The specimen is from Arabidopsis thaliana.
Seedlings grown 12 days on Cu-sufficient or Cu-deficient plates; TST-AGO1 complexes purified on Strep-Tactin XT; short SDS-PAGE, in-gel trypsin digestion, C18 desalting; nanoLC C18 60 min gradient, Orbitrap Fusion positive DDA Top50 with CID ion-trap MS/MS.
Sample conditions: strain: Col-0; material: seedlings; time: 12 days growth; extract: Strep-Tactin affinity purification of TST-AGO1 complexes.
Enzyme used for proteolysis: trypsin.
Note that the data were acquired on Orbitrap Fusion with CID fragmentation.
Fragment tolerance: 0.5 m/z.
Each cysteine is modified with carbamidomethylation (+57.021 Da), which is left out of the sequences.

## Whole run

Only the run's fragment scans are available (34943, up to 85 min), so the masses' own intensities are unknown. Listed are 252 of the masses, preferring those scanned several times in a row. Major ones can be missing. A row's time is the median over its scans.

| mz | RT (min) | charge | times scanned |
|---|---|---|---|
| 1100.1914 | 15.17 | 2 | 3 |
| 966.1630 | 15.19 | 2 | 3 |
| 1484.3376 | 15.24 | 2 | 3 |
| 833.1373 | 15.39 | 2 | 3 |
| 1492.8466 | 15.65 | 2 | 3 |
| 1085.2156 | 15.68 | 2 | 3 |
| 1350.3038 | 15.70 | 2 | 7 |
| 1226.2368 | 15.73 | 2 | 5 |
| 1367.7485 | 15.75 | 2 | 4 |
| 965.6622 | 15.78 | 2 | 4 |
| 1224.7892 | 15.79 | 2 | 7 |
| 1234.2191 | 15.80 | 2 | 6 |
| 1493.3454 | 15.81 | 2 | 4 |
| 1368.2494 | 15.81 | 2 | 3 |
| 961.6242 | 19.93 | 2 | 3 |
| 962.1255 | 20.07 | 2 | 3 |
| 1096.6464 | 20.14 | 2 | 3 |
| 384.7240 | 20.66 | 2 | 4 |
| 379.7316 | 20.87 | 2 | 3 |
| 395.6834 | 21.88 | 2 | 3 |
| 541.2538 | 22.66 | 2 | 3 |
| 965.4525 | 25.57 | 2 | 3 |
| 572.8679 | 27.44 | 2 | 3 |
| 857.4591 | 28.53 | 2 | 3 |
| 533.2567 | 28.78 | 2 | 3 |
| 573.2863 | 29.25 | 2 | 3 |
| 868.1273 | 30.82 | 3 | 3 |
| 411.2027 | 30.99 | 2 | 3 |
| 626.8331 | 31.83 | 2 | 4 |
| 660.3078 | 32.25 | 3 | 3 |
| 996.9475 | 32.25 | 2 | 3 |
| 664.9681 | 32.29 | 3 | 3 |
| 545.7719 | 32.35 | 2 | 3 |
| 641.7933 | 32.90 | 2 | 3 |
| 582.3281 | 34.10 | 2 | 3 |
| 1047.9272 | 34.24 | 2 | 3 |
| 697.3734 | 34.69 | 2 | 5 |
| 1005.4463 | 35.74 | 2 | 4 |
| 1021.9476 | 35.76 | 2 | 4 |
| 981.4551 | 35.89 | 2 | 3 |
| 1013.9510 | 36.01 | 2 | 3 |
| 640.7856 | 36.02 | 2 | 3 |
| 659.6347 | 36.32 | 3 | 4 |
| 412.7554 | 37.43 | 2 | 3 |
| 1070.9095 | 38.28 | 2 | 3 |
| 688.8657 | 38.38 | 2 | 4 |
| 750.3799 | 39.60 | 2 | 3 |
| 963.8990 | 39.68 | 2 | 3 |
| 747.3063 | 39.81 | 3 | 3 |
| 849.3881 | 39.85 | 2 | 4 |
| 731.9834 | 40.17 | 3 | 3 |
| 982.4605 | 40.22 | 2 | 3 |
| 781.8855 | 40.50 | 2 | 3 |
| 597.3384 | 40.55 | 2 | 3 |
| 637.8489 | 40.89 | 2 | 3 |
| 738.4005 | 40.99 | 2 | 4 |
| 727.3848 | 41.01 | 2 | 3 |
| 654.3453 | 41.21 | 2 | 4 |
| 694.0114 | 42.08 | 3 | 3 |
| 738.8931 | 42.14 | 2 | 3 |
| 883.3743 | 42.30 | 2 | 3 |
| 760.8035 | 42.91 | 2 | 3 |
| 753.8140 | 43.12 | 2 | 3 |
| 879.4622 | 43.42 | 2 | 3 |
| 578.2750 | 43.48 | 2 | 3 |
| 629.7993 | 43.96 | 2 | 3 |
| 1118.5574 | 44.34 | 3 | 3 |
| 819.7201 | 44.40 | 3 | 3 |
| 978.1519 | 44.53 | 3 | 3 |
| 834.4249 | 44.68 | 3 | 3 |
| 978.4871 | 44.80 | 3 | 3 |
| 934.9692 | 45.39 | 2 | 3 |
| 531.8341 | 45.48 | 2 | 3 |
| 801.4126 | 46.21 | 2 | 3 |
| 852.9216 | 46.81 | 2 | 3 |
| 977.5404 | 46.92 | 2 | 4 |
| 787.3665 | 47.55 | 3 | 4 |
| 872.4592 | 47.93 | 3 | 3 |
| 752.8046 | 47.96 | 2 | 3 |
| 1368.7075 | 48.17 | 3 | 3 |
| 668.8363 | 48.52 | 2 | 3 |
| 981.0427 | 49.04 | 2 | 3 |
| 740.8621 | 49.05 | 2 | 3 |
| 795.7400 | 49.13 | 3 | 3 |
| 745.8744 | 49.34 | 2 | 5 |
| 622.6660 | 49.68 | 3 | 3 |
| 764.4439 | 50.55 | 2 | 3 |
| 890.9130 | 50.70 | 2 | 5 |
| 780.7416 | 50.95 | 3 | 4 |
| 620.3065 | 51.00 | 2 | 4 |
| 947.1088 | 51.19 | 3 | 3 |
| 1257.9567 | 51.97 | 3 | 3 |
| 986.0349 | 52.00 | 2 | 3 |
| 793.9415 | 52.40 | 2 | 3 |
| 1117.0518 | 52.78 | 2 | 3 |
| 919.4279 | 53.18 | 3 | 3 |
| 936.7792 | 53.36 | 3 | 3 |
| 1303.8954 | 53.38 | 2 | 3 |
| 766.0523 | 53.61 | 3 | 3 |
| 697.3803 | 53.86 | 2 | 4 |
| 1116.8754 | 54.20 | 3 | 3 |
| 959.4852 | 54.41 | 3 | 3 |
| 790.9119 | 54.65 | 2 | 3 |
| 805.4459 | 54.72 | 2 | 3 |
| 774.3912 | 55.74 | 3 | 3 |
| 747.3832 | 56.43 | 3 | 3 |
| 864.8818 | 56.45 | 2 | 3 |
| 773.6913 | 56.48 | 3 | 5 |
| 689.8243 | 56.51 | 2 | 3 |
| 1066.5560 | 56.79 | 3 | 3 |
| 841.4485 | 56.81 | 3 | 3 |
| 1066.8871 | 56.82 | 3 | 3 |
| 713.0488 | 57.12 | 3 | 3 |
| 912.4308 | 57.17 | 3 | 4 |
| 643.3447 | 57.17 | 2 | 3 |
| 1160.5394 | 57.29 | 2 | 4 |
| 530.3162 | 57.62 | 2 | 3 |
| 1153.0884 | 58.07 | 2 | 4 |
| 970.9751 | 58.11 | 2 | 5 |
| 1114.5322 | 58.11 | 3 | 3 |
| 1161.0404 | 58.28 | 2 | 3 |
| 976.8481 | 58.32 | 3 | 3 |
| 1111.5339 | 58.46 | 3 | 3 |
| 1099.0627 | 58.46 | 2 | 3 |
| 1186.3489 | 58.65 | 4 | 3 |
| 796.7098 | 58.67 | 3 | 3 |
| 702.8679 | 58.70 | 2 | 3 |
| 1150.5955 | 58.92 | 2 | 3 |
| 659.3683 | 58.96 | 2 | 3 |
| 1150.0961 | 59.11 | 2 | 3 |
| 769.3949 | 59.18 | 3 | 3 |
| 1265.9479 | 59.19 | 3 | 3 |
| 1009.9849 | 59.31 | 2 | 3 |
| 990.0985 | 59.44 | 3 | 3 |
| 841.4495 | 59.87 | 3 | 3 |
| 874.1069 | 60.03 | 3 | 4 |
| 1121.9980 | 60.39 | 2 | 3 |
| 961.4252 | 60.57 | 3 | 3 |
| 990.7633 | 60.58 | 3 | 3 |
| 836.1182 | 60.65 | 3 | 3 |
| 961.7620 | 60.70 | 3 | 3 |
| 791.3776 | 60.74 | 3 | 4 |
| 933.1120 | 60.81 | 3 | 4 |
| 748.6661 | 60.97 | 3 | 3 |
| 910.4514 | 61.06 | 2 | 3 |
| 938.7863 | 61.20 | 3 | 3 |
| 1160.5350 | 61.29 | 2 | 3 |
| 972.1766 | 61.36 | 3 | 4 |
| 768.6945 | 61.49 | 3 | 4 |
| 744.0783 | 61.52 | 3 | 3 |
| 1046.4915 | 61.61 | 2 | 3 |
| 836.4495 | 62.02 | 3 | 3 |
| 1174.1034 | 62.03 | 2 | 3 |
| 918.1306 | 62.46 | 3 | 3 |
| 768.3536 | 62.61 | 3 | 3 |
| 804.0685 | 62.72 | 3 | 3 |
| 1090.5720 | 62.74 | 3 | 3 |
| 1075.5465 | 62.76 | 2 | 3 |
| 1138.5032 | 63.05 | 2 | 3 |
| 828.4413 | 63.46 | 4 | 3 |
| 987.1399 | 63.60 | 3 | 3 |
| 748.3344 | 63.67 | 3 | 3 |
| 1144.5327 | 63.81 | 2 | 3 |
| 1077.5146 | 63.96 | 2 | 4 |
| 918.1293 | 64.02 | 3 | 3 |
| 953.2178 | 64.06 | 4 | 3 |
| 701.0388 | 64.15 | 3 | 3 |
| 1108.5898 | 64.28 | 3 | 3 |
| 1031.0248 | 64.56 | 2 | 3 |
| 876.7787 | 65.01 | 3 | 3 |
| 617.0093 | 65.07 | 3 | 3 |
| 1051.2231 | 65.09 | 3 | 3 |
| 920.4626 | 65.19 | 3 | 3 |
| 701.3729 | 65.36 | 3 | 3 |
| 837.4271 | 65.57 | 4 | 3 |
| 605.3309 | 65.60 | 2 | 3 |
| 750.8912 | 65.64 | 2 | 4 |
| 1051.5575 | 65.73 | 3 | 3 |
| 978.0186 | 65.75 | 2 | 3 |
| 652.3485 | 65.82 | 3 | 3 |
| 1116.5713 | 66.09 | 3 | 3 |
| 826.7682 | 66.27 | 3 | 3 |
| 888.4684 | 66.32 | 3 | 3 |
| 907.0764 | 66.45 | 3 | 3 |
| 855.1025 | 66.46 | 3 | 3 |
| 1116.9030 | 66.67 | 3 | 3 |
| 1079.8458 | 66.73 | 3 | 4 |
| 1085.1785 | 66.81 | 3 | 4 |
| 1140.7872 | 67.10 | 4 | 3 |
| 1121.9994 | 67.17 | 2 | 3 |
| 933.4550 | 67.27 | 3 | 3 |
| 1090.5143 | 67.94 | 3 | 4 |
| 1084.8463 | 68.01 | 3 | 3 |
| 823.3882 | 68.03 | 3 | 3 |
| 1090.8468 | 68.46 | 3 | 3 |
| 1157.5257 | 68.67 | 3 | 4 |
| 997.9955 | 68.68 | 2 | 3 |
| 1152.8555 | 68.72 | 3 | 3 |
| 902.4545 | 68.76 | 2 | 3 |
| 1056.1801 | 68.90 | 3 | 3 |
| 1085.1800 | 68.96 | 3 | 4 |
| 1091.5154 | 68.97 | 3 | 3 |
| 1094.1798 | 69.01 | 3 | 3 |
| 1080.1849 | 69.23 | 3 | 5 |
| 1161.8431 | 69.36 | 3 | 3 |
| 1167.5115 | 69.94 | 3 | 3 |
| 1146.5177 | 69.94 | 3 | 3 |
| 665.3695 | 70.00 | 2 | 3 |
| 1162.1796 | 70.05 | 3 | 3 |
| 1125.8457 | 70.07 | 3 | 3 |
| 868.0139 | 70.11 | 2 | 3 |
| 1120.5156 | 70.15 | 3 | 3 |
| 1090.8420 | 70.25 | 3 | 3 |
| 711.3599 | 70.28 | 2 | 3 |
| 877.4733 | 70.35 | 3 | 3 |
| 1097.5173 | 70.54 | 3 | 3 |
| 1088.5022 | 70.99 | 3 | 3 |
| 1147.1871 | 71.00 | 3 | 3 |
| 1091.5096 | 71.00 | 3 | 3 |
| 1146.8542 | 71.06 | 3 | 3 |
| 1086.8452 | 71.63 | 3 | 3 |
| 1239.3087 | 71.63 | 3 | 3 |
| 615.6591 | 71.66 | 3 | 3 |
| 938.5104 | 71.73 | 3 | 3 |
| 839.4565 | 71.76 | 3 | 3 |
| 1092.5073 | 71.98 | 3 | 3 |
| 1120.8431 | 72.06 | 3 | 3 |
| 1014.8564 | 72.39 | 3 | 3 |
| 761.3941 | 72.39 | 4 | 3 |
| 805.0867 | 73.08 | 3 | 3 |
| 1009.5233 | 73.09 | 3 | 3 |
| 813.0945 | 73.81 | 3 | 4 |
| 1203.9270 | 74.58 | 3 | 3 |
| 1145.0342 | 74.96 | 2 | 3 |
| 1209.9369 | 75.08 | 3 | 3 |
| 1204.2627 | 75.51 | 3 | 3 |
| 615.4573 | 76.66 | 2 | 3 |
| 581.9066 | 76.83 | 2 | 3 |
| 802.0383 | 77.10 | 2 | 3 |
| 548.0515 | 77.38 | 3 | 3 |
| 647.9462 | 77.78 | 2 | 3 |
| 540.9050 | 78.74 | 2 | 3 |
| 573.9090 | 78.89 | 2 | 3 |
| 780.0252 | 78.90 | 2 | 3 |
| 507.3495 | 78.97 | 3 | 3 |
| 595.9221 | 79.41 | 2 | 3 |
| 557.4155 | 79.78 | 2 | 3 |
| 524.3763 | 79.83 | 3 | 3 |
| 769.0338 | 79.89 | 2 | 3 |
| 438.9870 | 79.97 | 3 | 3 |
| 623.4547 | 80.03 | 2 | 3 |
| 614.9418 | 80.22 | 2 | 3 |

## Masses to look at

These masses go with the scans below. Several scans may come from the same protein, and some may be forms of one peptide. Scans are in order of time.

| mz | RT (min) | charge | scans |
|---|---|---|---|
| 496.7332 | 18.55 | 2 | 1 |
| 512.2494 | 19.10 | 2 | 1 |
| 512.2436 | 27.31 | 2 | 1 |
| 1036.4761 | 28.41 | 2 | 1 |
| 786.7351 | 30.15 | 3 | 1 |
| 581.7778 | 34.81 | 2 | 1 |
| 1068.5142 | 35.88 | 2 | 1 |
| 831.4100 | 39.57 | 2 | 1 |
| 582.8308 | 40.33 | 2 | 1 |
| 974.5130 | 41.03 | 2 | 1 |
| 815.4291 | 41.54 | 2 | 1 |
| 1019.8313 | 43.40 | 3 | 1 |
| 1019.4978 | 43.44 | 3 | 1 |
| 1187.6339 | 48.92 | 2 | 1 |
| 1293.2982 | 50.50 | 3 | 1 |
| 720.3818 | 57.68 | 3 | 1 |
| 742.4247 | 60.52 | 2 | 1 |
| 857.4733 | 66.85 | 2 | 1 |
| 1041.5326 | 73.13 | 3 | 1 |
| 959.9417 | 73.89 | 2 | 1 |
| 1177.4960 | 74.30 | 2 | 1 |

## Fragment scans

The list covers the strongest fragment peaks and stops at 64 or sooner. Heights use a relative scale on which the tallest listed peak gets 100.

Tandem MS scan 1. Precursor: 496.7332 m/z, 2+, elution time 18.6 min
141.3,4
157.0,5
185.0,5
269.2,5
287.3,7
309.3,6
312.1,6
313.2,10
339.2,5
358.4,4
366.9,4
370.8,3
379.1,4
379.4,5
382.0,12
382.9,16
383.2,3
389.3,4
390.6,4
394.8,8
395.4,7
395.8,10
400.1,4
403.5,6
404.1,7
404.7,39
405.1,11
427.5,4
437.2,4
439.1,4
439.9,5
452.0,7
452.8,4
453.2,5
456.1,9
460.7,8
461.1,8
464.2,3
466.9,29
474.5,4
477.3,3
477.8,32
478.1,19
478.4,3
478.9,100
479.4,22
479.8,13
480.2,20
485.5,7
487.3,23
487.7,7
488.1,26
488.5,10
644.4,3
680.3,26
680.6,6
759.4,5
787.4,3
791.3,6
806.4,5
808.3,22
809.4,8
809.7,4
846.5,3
Top candidate: AIQSEDDSK, 98%
Protein: Similarity to transcription regulator (Q9FK48)
Peak labels: b2 (185.0) | b3 (313.2) | b4-NH3 (383.2) | y7-H2O++ (395.8) | b4 (400.1) | y7++ (404.7) | y4 (464.2) | b6 (644.4) | y6 (680.3) | b7 (759.4) | y7-NH3 (791.3) | y7 (808.3) | y7 isotope (809.4) | b8 (846.5)

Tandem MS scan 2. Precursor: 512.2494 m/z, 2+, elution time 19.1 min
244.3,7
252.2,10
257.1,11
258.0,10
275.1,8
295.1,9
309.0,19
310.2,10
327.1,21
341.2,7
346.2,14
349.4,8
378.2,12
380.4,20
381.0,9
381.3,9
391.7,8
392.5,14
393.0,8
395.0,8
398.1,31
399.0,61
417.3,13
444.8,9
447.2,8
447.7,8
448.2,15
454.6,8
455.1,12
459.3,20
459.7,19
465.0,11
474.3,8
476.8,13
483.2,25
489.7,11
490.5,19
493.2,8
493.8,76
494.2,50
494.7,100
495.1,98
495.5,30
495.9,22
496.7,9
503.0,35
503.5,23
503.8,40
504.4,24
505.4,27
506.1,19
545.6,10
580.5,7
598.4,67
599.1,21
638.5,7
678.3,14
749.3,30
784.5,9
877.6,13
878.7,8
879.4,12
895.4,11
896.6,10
Top candidate: (-17.03)-QQSVDHAQK, 99%
Protein: Protein transport protein SEC16A homolog (MAG5, Q9FGK9)
Peak labels: y2-H2O (257.1) | y2 (275.1) | b3-H2O (309.0) | b3 (327.1) | y3 (346.2) | y6++ (349.4) | y8-H2O++ (447.7) | y4 (483.2) | precursor-H2O++ (503.0) | y5-H2O (580.5) | y5 (598.4) | b6 (678.3) | b7 (749.3) | y7 (784.5) | y8-NH3 (895.4)

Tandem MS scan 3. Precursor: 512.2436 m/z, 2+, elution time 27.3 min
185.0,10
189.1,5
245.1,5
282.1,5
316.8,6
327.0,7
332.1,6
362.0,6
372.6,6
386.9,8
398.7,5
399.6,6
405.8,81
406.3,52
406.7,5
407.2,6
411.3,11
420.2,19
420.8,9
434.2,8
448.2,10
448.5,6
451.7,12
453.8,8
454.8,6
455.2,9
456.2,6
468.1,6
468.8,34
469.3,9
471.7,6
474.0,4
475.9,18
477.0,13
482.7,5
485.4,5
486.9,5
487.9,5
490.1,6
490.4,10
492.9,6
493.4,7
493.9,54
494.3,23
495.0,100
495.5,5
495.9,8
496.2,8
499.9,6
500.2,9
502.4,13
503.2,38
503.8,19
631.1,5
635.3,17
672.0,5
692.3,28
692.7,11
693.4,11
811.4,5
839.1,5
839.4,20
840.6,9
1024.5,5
Top candidate: SPFGSDASQK, 99%
Protein: Protein transport protein SEC16A homolog (MAG5, Q9FGK9)
Peak labels: b2 (185.0) | b3 (332.1) | y3 (362.0) | y8-H2O++ (411.3) | y8++ (420.2) | y9++ (468.8) | precursor-H2O++ (503.2) | y6 (635.3) | y7 (692.3) | y8 (839.4) | y8 isotope (840.6)

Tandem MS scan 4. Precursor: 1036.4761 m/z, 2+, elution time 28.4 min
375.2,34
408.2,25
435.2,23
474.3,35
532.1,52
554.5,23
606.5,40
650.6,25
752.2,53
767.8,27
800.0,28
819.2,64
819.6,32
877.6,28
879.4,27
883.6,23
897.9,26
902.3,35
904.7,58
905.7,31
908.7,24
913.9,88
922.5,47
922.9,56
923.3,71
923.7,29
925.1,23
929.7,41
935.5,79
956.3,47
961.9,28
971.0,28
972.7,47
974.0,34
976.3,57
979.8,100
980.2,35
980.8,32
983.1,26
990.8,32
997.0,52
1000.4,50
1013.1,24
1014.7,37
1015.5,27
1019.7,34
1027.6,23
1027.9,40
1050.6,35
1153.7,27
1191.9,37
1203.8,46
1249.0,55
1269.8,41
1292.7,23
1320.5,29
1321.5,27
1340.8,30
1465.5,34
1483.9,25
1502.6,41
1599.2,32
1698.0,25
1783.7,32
Top candidate: TTTYHNNSQSSVYDVNNK, 90%
Protein: Protein transport protein SEC16A homolog (MAG5, Q9FGK9)
Peak labels: y3 (375.2) | y4 (474.3) | y6 (752.2) | b14++ (800.0) | b8-NH3 (902.3) | y16++ (935.5) | precursor-H2O++ (1027.6) | y10 (1153.7) | b12 (1320.5) | b12 isotope (1321.5) | b15 (1698.0)

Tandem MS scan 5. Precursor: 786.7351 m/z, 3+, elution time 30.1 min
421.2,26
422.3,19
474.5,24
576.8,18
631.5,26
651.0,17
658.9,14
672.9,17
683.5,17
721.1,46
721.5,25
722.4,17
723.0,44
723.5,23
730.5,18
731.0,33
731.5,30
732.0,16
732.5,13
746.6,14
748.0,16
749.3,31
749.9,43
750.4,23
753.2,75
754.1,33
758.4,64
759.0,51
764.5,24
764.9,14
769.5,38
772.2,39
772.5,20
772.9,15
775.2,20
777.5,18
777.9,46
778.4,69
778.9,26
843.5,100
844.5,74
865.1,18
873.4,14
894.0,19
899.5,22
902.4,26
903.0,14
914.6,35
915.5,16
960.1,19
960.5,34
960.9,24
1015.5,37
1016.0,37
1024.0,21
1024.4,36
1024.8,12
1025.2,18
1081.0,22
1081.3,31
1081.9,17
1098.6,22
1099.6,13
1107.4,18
Top candidate: TPIQDQTDSSKDKAPDGVTQVK, 99%
Protein: Protein transport protein SEC16A homolog (MAG5, Q9FGK9)
Peak labels: y6 (631.5) | b12++ (658.9) | b6 (683.5) | y20+++ (721.1) | b13++ (723.0) | y14++ (730.5) | y7 (746.6) | y21+++ (753.2) | b14++ (758.4) | y8 (843.5) | b8 (899.5) | y17++ (902.4) | y9 (914.6) | y9 isotope (915.5) | y18++ (960.1) | y19++ (1024.4) | y20++ (1081.0)

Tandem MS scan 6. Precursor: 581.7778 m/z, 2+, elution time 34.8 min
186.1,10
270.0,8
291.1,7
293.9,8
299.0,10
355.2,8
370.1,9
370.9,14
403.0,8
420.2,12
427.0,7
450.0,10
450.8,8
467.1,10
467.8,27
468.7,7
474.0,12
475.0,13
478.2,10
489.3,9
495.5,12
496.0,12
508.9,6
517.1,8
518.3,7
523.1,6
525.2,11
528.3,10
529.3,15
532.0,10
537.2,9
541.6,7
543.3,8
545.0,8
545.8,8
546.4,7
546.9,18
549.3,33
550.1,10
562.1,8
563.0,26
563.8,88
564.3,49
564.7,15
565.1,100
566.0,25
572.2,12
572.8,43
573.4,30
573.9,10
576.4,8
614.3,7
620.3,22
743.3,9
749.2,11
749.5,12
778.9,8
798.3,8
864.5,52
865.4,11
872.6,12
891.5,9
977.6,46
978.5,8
Top candidate: ANIDEAECLK, 99%
Protein: UDP-glucosyl transferase 73B2 (UGT73B2, Q94C57)
Peak labels: b2 (186.1) | y3 (420.2) | y8++ (489.3) | b5-H2O (525.2) | b5 (543.3) | y9++ (546.4) | y4 (549.3) | precursor-H2O++ (572.8) | b6 (614.3) | y5 (620.3) | b7 (743.3) | y6 (749.5) | y7 (864.5) | y7 isotope (865.4) | y8 (977.6) | y8 isotope (978.5)

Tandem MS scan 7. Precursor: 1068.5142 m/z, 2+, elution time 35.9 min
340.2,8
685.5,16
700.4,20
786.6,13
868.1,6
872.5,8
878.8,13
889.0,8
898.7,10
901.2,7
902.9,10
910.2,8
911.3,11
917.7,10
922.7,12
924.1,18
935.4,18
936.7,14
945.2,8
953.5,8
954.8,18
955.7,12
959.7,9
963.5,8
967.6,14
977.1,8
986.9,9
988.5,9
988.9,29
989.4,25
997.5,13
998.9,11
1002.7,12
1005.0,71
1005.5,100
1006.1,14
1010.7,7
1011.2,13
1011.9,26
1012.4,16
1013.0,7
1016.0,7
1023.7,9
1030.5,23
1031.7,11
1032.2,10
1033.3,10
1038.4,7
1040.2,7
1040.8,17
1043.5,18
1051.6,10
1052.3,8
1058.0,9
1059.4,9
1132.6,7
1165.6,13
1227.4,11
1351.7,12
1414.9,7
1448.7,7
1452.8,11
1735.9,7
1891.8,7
Top candidate: SPFGSDASQKETDTPEAAVAK, 90%
Protein: Protein transport protein SEC16A homolog (MAG5, Q9FGK9)
Peak labels: y7 (685.5) | y8 (786.6) | y19-H2O++ (967.6) | b10-NH3 (988.5) | y10 (1002.7) | b10 (1005.5)

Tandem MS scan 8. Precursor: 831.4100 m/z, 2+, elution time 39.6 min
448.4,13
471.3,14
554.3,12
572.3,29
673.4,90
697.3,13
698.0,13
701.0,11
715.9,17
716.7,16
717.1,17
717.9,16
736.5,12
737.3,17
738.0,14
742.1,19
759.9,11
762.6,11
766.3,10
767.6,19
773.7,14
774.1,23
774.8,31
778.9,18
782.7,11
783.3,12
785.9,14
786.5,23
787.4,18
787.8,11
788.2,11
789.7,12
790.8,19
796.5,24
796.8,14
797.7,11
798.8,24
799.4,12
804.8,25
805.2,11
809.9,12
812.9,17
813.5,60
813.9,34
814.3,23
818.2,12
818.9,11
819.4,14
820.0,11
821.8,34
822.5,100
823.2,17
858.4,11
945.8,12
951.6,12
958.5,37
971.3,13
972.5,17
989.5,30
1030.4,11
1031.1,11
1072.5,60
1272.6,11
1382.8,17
Top candidate: SGSGTSLNGDLPQSVSR, 99%
Protein: Protein transport protein SEC16A homolog (MAG5, Q9FGK9)
Peak labels: y4 (448.4) | b7-H2O (572.3) | y6 (673.4) | y14++ (715.9) | y7 (786.5) | y16++ (788.2) | precursor-H2O++ (822.5) | b10-H2O (858.4) | y9 (958.5) | b11-NH3 (972.5) | b11 (989.5) | y10 (1072.5) | y12 (1272.6) | b15-H2O (1382.8)

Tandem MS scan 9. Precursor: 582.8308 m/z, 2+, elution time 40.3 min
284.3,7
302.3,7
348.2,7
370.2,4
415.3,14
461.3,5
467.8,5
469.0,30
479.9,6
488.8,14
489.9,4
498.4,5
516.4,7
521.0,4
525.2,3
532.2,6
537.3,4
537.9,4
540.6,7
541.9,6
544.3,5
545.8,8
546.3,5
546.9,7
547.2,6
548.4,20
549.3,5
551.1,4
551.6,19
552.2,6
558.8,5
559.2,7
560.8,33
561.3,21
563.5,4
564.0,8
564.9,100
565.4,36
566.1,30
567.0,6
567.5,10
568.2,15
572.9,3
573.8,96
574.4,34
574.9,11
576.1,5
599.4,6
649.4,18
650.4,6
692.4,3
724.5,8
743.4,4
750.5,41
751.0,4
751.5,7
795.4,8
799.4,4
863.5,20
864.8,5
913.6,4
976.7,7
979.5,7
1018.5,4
Top candidate: STILTTSLNSK, 99%
Protein: UDP-glucosyl transferase 73B2 (UGT73B2, Q94C57)
Peak labels: b3-H2O (284.3) | b3 (302.3) | y3 (348.2) | b4 (415.3) | y4 (461.3) | y9++ (488.8) | b5-H2O (498.4) | b5 (516.4) | y5 (548.4) | y5 isotope (549.3) | precursor-H2O++ (573.8) | b6-H2O (599.4) | y6 (649.4) | y6 isotope (650.4) | y7 (750.5) | y8 (863.5) | b9-H2O (913.6) | y9 (976.7) | b10 (1018.5)

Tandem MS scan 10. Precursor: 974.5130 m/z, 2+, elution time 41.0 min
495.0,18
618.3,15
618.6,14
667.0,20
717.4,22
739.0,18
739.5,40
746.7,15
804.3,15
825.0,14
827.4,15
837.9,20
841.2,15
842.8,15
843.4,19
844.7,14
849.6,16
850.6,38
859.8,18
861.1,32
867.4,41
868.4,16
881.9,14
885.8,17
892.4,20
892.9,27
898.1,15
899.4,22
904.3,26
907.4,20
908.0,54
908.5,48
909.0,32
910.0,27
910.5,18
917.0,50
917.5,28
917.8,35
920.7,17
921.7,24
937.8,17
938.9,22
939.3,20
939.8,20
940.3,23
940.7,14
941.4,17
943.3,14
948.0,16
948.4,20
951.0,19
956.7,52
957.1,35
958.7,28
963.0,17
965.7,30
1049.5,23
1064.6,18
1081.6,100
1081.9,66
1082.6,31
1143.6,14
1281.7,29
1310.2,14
Top candidate: CLHQQSLPGPLVGGNVGSK, 90%
Protein: Protein transport protein SEC16A homolog (MAG5, Q9FGK9)
Peak labels: y7 (618.3) | y8 (717.4) | y17++ (837.9) | b7 (867.4) | b7 isotope (868.4) | y10-NH3 (910.5) | precursor-H2O++ (965.7) | y12 (1081.6) | y14 (1281.7)

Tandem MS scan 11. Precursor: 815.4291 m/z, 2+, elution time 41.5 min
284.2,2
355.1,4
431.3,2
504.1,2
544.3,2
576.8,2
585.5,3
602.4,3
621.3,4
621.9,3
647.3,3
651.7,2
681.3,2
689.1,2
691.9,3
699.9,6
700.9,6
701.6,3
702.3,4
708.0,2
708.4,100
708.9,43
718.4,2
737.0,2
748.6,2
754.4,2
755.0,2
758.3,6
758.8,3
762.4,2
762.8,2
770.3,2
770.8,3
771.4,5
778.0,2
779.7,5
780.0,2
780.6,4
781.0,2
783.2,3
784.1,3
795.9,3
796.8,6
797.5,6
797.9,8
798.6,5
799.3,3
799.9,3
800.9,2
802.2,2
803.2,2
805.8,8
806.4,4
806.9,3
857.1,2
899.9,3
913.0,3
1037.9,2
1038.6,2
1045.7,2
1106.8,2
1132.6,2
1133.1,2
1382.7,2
Top candidate: TLPADSNNVASAAGITK, 90%
Protein: YTH domain-containing protein ECT2 (ECT2, Q9LJE5)
Peak labels: a4 (355.1) | y7 (647.3) | b7-H2O (681.3) | y15++ (708.4) | precursor-H2O++ (806.4) | y12 (1132.6) | b15 (1382.7)

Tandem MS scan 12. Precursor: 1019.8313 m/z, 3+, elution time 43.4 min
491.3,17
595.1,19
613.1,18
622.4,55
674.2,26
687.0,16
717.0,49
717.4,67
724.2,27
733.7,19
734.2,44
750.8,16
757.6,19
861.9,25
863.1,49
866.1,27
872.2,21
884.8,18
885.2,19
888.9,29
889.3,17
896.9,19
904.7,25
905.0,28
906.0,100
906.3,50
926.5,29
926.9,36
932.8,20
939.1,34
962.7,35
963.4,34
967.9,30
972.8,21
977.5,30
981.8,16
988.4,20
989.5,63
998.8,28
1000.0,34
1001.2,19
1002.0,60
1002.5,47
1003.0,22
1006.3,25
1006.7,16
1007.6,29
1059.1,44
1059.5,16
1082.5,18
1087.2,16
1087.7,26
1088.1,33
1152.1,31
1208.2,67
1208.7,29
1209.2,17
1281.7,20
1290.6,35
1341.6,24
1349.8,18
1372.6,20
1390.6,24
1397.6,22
Top candidate: YVDTYNQGSSSMYQSPPVQSSKPPIPAK at M+1, 60% / YVDTYNQGSSSMYQSPPVQ(+0.98)SSKPPIPAK, 10%
Protein: Protein transport protein SEC16A homolog (MAG5, Q9FGK9), if the peptide is right
Peak labels (best match): y6 (622.4) | y14++ (717.0) | b16++ (905.0) | y21++ (1087.2) | y23++ (1208.2) | y26++ (1397.6)

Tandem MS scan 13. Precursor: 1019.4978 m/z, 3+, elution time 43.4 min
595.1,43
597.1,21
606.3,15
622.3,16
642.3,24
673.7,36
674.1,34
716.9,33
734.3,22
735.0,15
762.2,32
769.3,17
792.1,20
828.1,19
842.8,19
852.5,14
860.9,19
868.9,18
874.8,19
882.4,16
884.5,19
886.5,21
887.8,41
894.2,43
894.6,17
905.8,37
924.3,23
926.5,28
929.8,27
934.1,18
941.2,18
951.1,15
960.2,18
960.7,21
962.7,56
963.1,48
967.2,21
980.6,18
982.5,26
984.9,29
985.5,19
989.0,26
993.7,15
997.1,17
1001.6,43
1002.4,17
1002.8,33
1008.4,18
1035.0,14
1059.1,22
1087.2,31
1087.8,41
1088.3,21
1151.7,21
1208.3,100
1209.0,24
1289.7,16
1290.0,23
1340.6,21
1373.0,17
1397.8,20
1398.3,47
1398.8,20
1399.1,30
Top candidate: YVDTYNQGSSSMYQSPPVQSSKPPIPAK, 90%
Protein: Protein transport protein SEC16A homolog (MAG5, Q9FGK9)
Peak labels: y6 (622.3) | b5 (642.3) | y13++ (673.7) | y14++ (716.9) | b7 (884.5) | b8 (941.2) | y21++ (1087.2) | y11 (1151.7) | y23++ (1208.3) | y24++ (1289.7) | y26++ (1397.8)

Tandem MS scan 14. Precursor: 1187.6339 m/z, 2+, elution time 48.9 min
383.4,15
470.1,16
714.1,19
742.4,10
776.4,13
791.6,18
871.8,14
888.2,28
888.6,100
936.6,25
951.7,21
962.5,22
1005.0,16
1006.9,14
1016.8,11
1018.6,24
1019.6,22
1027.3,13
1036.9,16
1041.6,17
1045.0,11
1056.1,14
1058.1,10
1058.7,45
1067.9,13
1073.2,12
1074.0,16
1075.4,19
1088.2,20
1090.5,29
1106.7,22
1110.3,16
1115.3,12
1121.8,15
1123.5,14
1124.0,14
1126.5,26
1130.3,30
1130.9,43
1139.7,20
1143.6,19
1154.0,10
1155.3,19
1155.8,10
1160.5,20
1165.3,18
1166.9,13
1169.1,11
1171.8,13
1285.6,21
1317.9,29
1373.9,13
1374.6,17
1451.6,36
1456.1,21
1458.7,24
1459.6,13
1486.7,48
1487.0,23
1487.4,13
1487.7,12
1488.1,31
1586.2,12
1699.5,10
Top candidate: LQQVQQGHGNLLGIPSLSGGNEK, 90%
Protein: Similarity to transcription regulator (Q9FK48)
Peak labels: y8 (791.6) | y9 (888.6) | y11 (1058.7) | b10 (1090.5) | y22++ (1130.9) | y12 (1171.8) | b13 (1373.9) | y15 (1456.1) | b14 (1486.7)

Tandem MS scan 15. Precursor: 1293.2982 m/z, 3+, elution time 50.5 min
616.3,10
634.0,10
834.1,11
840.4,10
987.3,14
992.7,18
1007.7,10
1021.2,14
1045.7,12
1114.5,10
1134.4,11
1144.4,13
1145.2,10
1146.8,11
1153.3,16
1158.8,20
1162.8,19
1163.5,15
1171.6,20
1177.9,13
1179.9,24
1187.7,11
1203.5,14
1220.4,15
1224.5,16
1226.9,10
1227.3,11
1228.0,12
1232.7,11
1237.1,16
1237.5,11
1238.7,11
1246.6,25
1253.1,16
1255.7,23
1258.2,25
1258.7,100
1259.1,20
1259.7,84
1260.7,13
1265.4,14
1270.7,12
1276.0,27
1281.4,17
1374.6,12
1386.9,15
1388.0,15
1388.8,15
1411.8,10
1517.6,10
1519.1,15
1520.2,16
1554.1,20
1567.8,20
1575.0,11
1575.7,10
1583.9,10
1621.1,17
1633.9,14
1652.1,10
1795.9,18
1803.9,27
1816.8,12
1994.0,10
Top candidate: GSNGSAPVKPTNQATLNTSSNLYGMGAPGGGLAAGYQDPR at M+1, 50%
Protein: YTH domain-containing protein ECT2 (ECT2, Q9LJE5), if the peptide is right
Peak labels: b24-H2O++ (1171.6) | y24++ (1177.9) | b25-H2O++ (1237.1) | b13 (1238.7) | y13 (1258.7) | y15 (1386.9) | y16 (1517.6) | y17 (1575.0)

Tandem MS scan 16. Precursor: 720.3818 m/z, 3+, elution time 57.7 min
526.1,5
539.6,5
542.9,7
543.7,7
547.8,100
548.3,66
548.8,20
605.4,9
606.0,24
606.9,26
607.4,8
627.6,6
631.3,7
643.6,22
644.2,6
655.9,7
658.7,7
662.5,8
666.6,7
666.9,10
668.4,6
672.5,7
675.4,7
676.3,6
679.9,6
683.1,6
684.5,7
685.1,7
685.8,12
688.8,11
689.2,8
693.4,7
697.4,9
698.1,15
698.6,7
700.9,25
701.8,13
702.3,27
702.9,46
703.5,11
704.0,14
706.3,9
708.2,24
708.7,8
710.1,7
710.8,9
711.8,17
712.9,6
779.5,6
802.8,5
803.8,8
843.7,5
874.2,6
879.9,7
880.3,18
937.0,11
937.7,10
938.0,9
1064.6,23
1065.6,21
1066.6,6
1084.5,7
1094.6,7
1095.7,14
Top candidate: GVEPPAEEAALPPPPTSVPFR at M+1, 60%
Protein: Protein transport protein SEC16A homolog (MAG5, Q9FGK9), if the peptide is right
Peak labels: y10++ (547.8) | y5 (605.4) | y13++ (675.4) | y6 (706.3) | y18++ (937.0) | b11 (1064.6) | y10 (1094.6)

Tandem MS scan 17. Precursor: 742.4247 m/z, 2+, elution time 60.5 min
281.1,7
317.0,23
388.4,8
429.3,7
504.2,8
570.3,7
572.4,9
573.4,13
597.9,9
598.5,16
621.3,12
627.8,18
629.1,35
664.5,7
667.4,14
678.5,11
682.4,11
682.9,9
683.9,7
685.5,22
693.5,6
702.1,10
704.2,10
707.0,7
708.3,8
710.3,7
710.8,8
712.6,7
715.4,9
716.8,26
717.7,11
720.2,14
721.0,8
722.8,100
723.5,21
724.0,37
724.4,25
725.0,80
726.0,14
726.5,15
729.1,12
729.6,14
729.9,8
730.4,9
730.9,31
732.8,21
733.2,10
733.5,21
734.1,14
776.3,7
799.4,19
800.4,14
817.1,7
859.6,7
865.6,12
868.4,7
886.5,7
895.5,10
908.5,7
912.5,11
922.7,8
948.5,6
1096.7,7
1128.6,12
Top candidate: ELLTDLNSPLLQK, 90%
Protein: ATP-dependent zinc metalloprotease FTSH 4, mitochondrial (FTSH4, O80983)
Peak labels: y3 (388.4) | a4 (429.3) | b5 (572.4) | y5 (598.5) | b6-H2O or y6-H2O (667.4) | y6 or b6 (685.5) | precursor-H2O++ (733.5) | y7 or b7 (799.4) | b8-H2O (868.4) | b8 (886.5) | y8-NH3 (895.5) | y8 (912.5) | b10 (1096.7) | y10 (1128.6)

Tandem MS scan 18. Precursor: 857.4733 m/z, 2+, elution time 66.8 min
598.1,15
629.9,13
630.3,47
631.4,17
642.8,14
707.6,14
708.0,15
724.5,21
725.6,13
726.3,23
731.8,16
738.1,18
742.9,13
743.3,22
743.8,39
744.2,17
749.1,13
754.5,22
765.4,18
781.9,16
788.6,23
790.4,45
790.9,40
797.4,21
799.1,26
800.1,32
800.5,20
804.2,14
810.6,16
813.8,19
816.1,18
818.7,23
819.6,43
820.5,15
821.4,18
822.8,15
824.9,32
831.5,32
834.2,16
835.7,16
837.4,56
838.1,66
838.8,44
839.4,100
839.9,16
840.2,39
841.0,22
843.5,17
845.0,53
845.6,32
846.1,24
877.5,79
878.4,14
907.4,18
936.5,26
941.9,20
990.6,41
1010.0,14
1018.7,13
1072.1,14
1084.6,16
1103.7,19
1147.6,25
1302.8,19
Top candidate: LNALQALLSCPTGSIR, 99%
Protein: Uncharacterized protein AT4g33540 (T16L1.30, O81871)
Peak labels: y6 (630.3) | y6 isotope (631.4) | b7 (724.5) | b7 isotope (725.6) | y14++ (743.8) | y7 (790.4) | b8-H2O (819.6) | b8-H2O isotope (820.5) | y8 (877.5) | y8 isotope (878.4) | y9 (990.6) | b10 (1084.6) | y10 (1103.7) | y12 (1302.8)

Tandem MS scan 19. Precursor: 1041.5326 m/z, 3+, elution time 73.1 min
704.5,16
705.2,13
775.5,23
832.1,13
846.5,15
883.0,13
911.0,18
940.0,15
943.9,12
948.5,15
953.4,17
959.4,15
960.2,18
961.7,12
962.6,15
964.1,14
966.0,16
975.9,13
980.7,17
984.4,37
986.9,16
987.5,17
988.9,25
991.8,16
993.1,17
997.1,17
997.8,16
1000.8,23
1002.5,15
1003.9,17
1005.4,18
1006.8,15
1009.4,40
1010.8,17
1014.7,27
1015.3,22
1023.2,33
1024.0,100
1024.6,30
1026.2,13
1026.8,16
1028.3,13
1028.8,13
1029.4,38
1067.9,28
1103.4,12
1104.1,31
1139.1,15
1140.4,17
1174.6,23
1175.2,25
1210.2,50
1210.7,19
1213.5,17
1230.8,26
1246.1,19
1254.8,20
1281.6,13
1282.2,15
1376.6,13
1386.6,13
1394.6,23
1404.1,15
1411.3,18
Top candidate: QSNPVPPSTPSSASSAAAAAAAAAAAAAAAAATAATK, 60%
Protein: ATP-dependent zinc metalloprotease FTSH 4, mitochondrial (FTSH4, O80983), if the peptide is right
Peak labels: y8 (704.5) | y9 (775.5) | y10 (846.5) | b22++ (961.7) | b23++ (997.1) | b27++ (1139.1) | b28++ (1174.6) | b29++ (1210.2) | y16-H2O (1254.8)

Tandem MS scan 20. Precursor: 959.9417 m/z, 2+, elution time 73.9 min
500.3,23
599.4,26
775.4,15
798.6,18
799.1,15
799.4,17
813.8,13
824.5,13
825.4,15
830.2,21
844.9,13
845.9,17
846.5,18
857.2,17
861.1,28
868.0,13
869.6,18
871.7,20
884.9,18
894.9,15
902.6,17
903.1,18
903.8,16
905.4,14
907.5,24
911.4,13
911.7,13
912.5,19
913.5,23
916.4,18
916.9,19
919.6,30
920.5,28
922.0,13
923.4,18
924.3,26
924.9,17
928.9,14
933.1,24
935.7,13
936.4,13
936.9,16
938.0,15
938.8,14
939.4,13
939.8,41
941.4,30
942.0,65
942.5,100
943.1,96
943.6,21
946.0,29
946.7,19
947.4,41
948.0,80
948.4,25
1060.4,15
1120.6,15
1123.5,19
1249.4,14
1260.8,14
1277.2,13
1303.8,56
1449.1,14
Top candidate: FFANQALQSIDNVM(+15.99)MSS, 70% / FFANQALQSIDNVMM(+15.99)SS, 20%
The doubt is over which residue is modified.
Protein: Serine/threonine-protein phosphatase 2A 65 kDa regulatory subunit A beta isoform (PP2AA2, Q38950)
Peak labels (best match): b7-NH3 (775.4) | y7 (799.1) | y8 (912.5) | b10 (1120.6)

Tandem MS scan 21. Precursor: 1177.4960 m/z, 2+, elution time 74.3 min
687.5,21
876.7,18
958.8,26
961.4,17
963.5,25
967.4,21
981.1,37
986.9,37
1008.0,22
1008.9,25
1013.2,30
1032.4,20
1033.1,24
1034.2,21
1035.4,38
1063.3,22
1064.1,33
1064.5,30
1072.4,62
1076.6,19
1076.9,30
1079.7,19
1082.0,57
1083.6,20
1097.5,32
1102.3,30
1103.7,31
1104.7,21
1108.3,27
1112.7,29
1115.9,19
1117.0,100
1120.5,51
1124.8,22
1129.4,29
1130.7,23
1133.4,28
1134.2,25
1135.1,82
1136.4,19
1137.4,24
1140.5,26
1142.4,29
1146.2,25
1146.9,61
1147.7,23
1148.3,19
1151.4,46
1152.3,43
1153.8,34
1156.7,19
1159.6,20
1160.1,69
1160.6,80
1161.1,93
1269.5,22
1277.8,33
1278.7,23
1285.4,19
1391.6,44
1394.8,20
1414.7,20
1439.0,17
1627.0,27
Top candidate: AAVEEGGSSFNDLNSFMEEFSS, 60%
Protein: UDP-glucosyl transferase 73B2 (UGT73B2, Q94C57), if the peptide is right
Peak labels: y8 (963.5) | b11-NH3 (1032.4) | b13 (1277.8) | b13 isotope (1278.7) | b14 (1391.6)

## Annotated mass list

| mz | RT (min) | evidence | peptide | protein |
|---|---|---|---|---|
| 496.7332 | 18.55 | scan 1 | AIQSEDDSK | Similarity to transcription regulator (Q9FK48) |
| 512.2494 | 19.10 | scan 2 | (-17.03)-QQSVDHAQK | MAG5 |
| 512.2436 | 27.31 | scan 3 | SPFGSDASQK | MAG5 |
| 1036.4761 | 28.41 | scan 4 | TTTYHNNSQSSVYDVNNK | MAG5 |
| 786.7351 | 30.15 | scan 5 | TPIQDQTDSSKDKAPDGVTQVK | MAG5 |
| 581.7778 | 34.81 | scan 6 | ANIDEAECLK | UGT73B2 |
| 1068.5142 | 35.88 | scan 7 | SPFGSDASQKETDTPEAAVAK | MAG5 |
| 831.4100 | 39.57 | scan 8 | SGSGTSLNGDLPQSVSR | MAG5 |
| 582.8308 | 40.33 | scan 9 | STILTTSLNSK | UGT73B2 |
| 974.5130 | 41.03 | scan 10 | CLHQQSLPGPLVGGNVGSK | MAG5 |
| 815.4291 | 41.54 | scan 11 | TLPADSNNVASAAGITK | ECT2 |
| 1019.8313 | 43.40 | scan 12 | YVDTYNQGSSSMYQSPPVQSSKPPIPAK at M+1 (uncertain) | MAG5, if the peptide is right |
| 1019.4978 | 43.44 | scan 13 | YVDTYNQGSSSMYQSPPVQSSKPPIPAK | MAG5 |
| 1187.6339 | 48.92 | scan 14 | LQQVQQGHGNLLGIPSLSGGNEK | Similarity to transcription regulator (Q9FK48) |
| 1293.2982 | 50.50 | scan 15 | GSNGSAPVKPTNQATLNTSSNLYGMGAPGGGLAAGYQDPR at M+1 (only a guess) | ECT2, if the peptide is right |
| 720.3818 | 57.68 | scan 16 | GVEPPAEEAALPPPPTSVPFR at M+1 (uncertain) | MAG5, if the peptide is right |
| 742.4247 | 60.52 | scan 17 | ELLTDLNSPLLQK | FTSH4 |
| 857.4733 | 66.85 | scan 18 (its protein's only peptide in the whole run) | LNALQALLSCPTGSIR | T16L1.30 (rests on one peptide) |
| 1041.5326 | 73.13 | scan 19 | QSNPVPPSTPSSASSAAAAAAAAAAAAAAAAATAATK (uncertain) | FTSH4, if the peptide is right |
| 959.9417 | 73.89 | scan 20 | FFANQALQSIDNVM(+15.99)MSS (site uncertain) | PP2AA2 |
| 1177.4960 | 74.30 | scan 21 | AAVEEGGSSFNDLNSFMEEFSS (uncertain) | UGT73B2, if the peptide is right |

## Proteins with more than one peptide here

- Scans 1 and 14: 2 peptides of Similarity to transcription regulator (Q9FK48). These scans cover residues 506-528 and 644-652 of its 889 residues.
- Scans 2, 3, 4, 5, 7, 8, 10 and 13: 8 peptides of Protein transport protein SEC16A homolog (MAG5, Q9FGK9). These scans cover residues 367-384, 492-500, 586-604, 649-669, 1037-1058, 1192-1219 and 1290-1306 of its 1350 residues. Scans 12 and 16 may belong here too.
- Scans 6 and 9: 2 peptides of UDP-glucosyl transferase 73B2 (UGT73B2, Q94C57). These scans cover residues 40-50 and 272-281 of its 483 residues. Scan 21 may belong here too.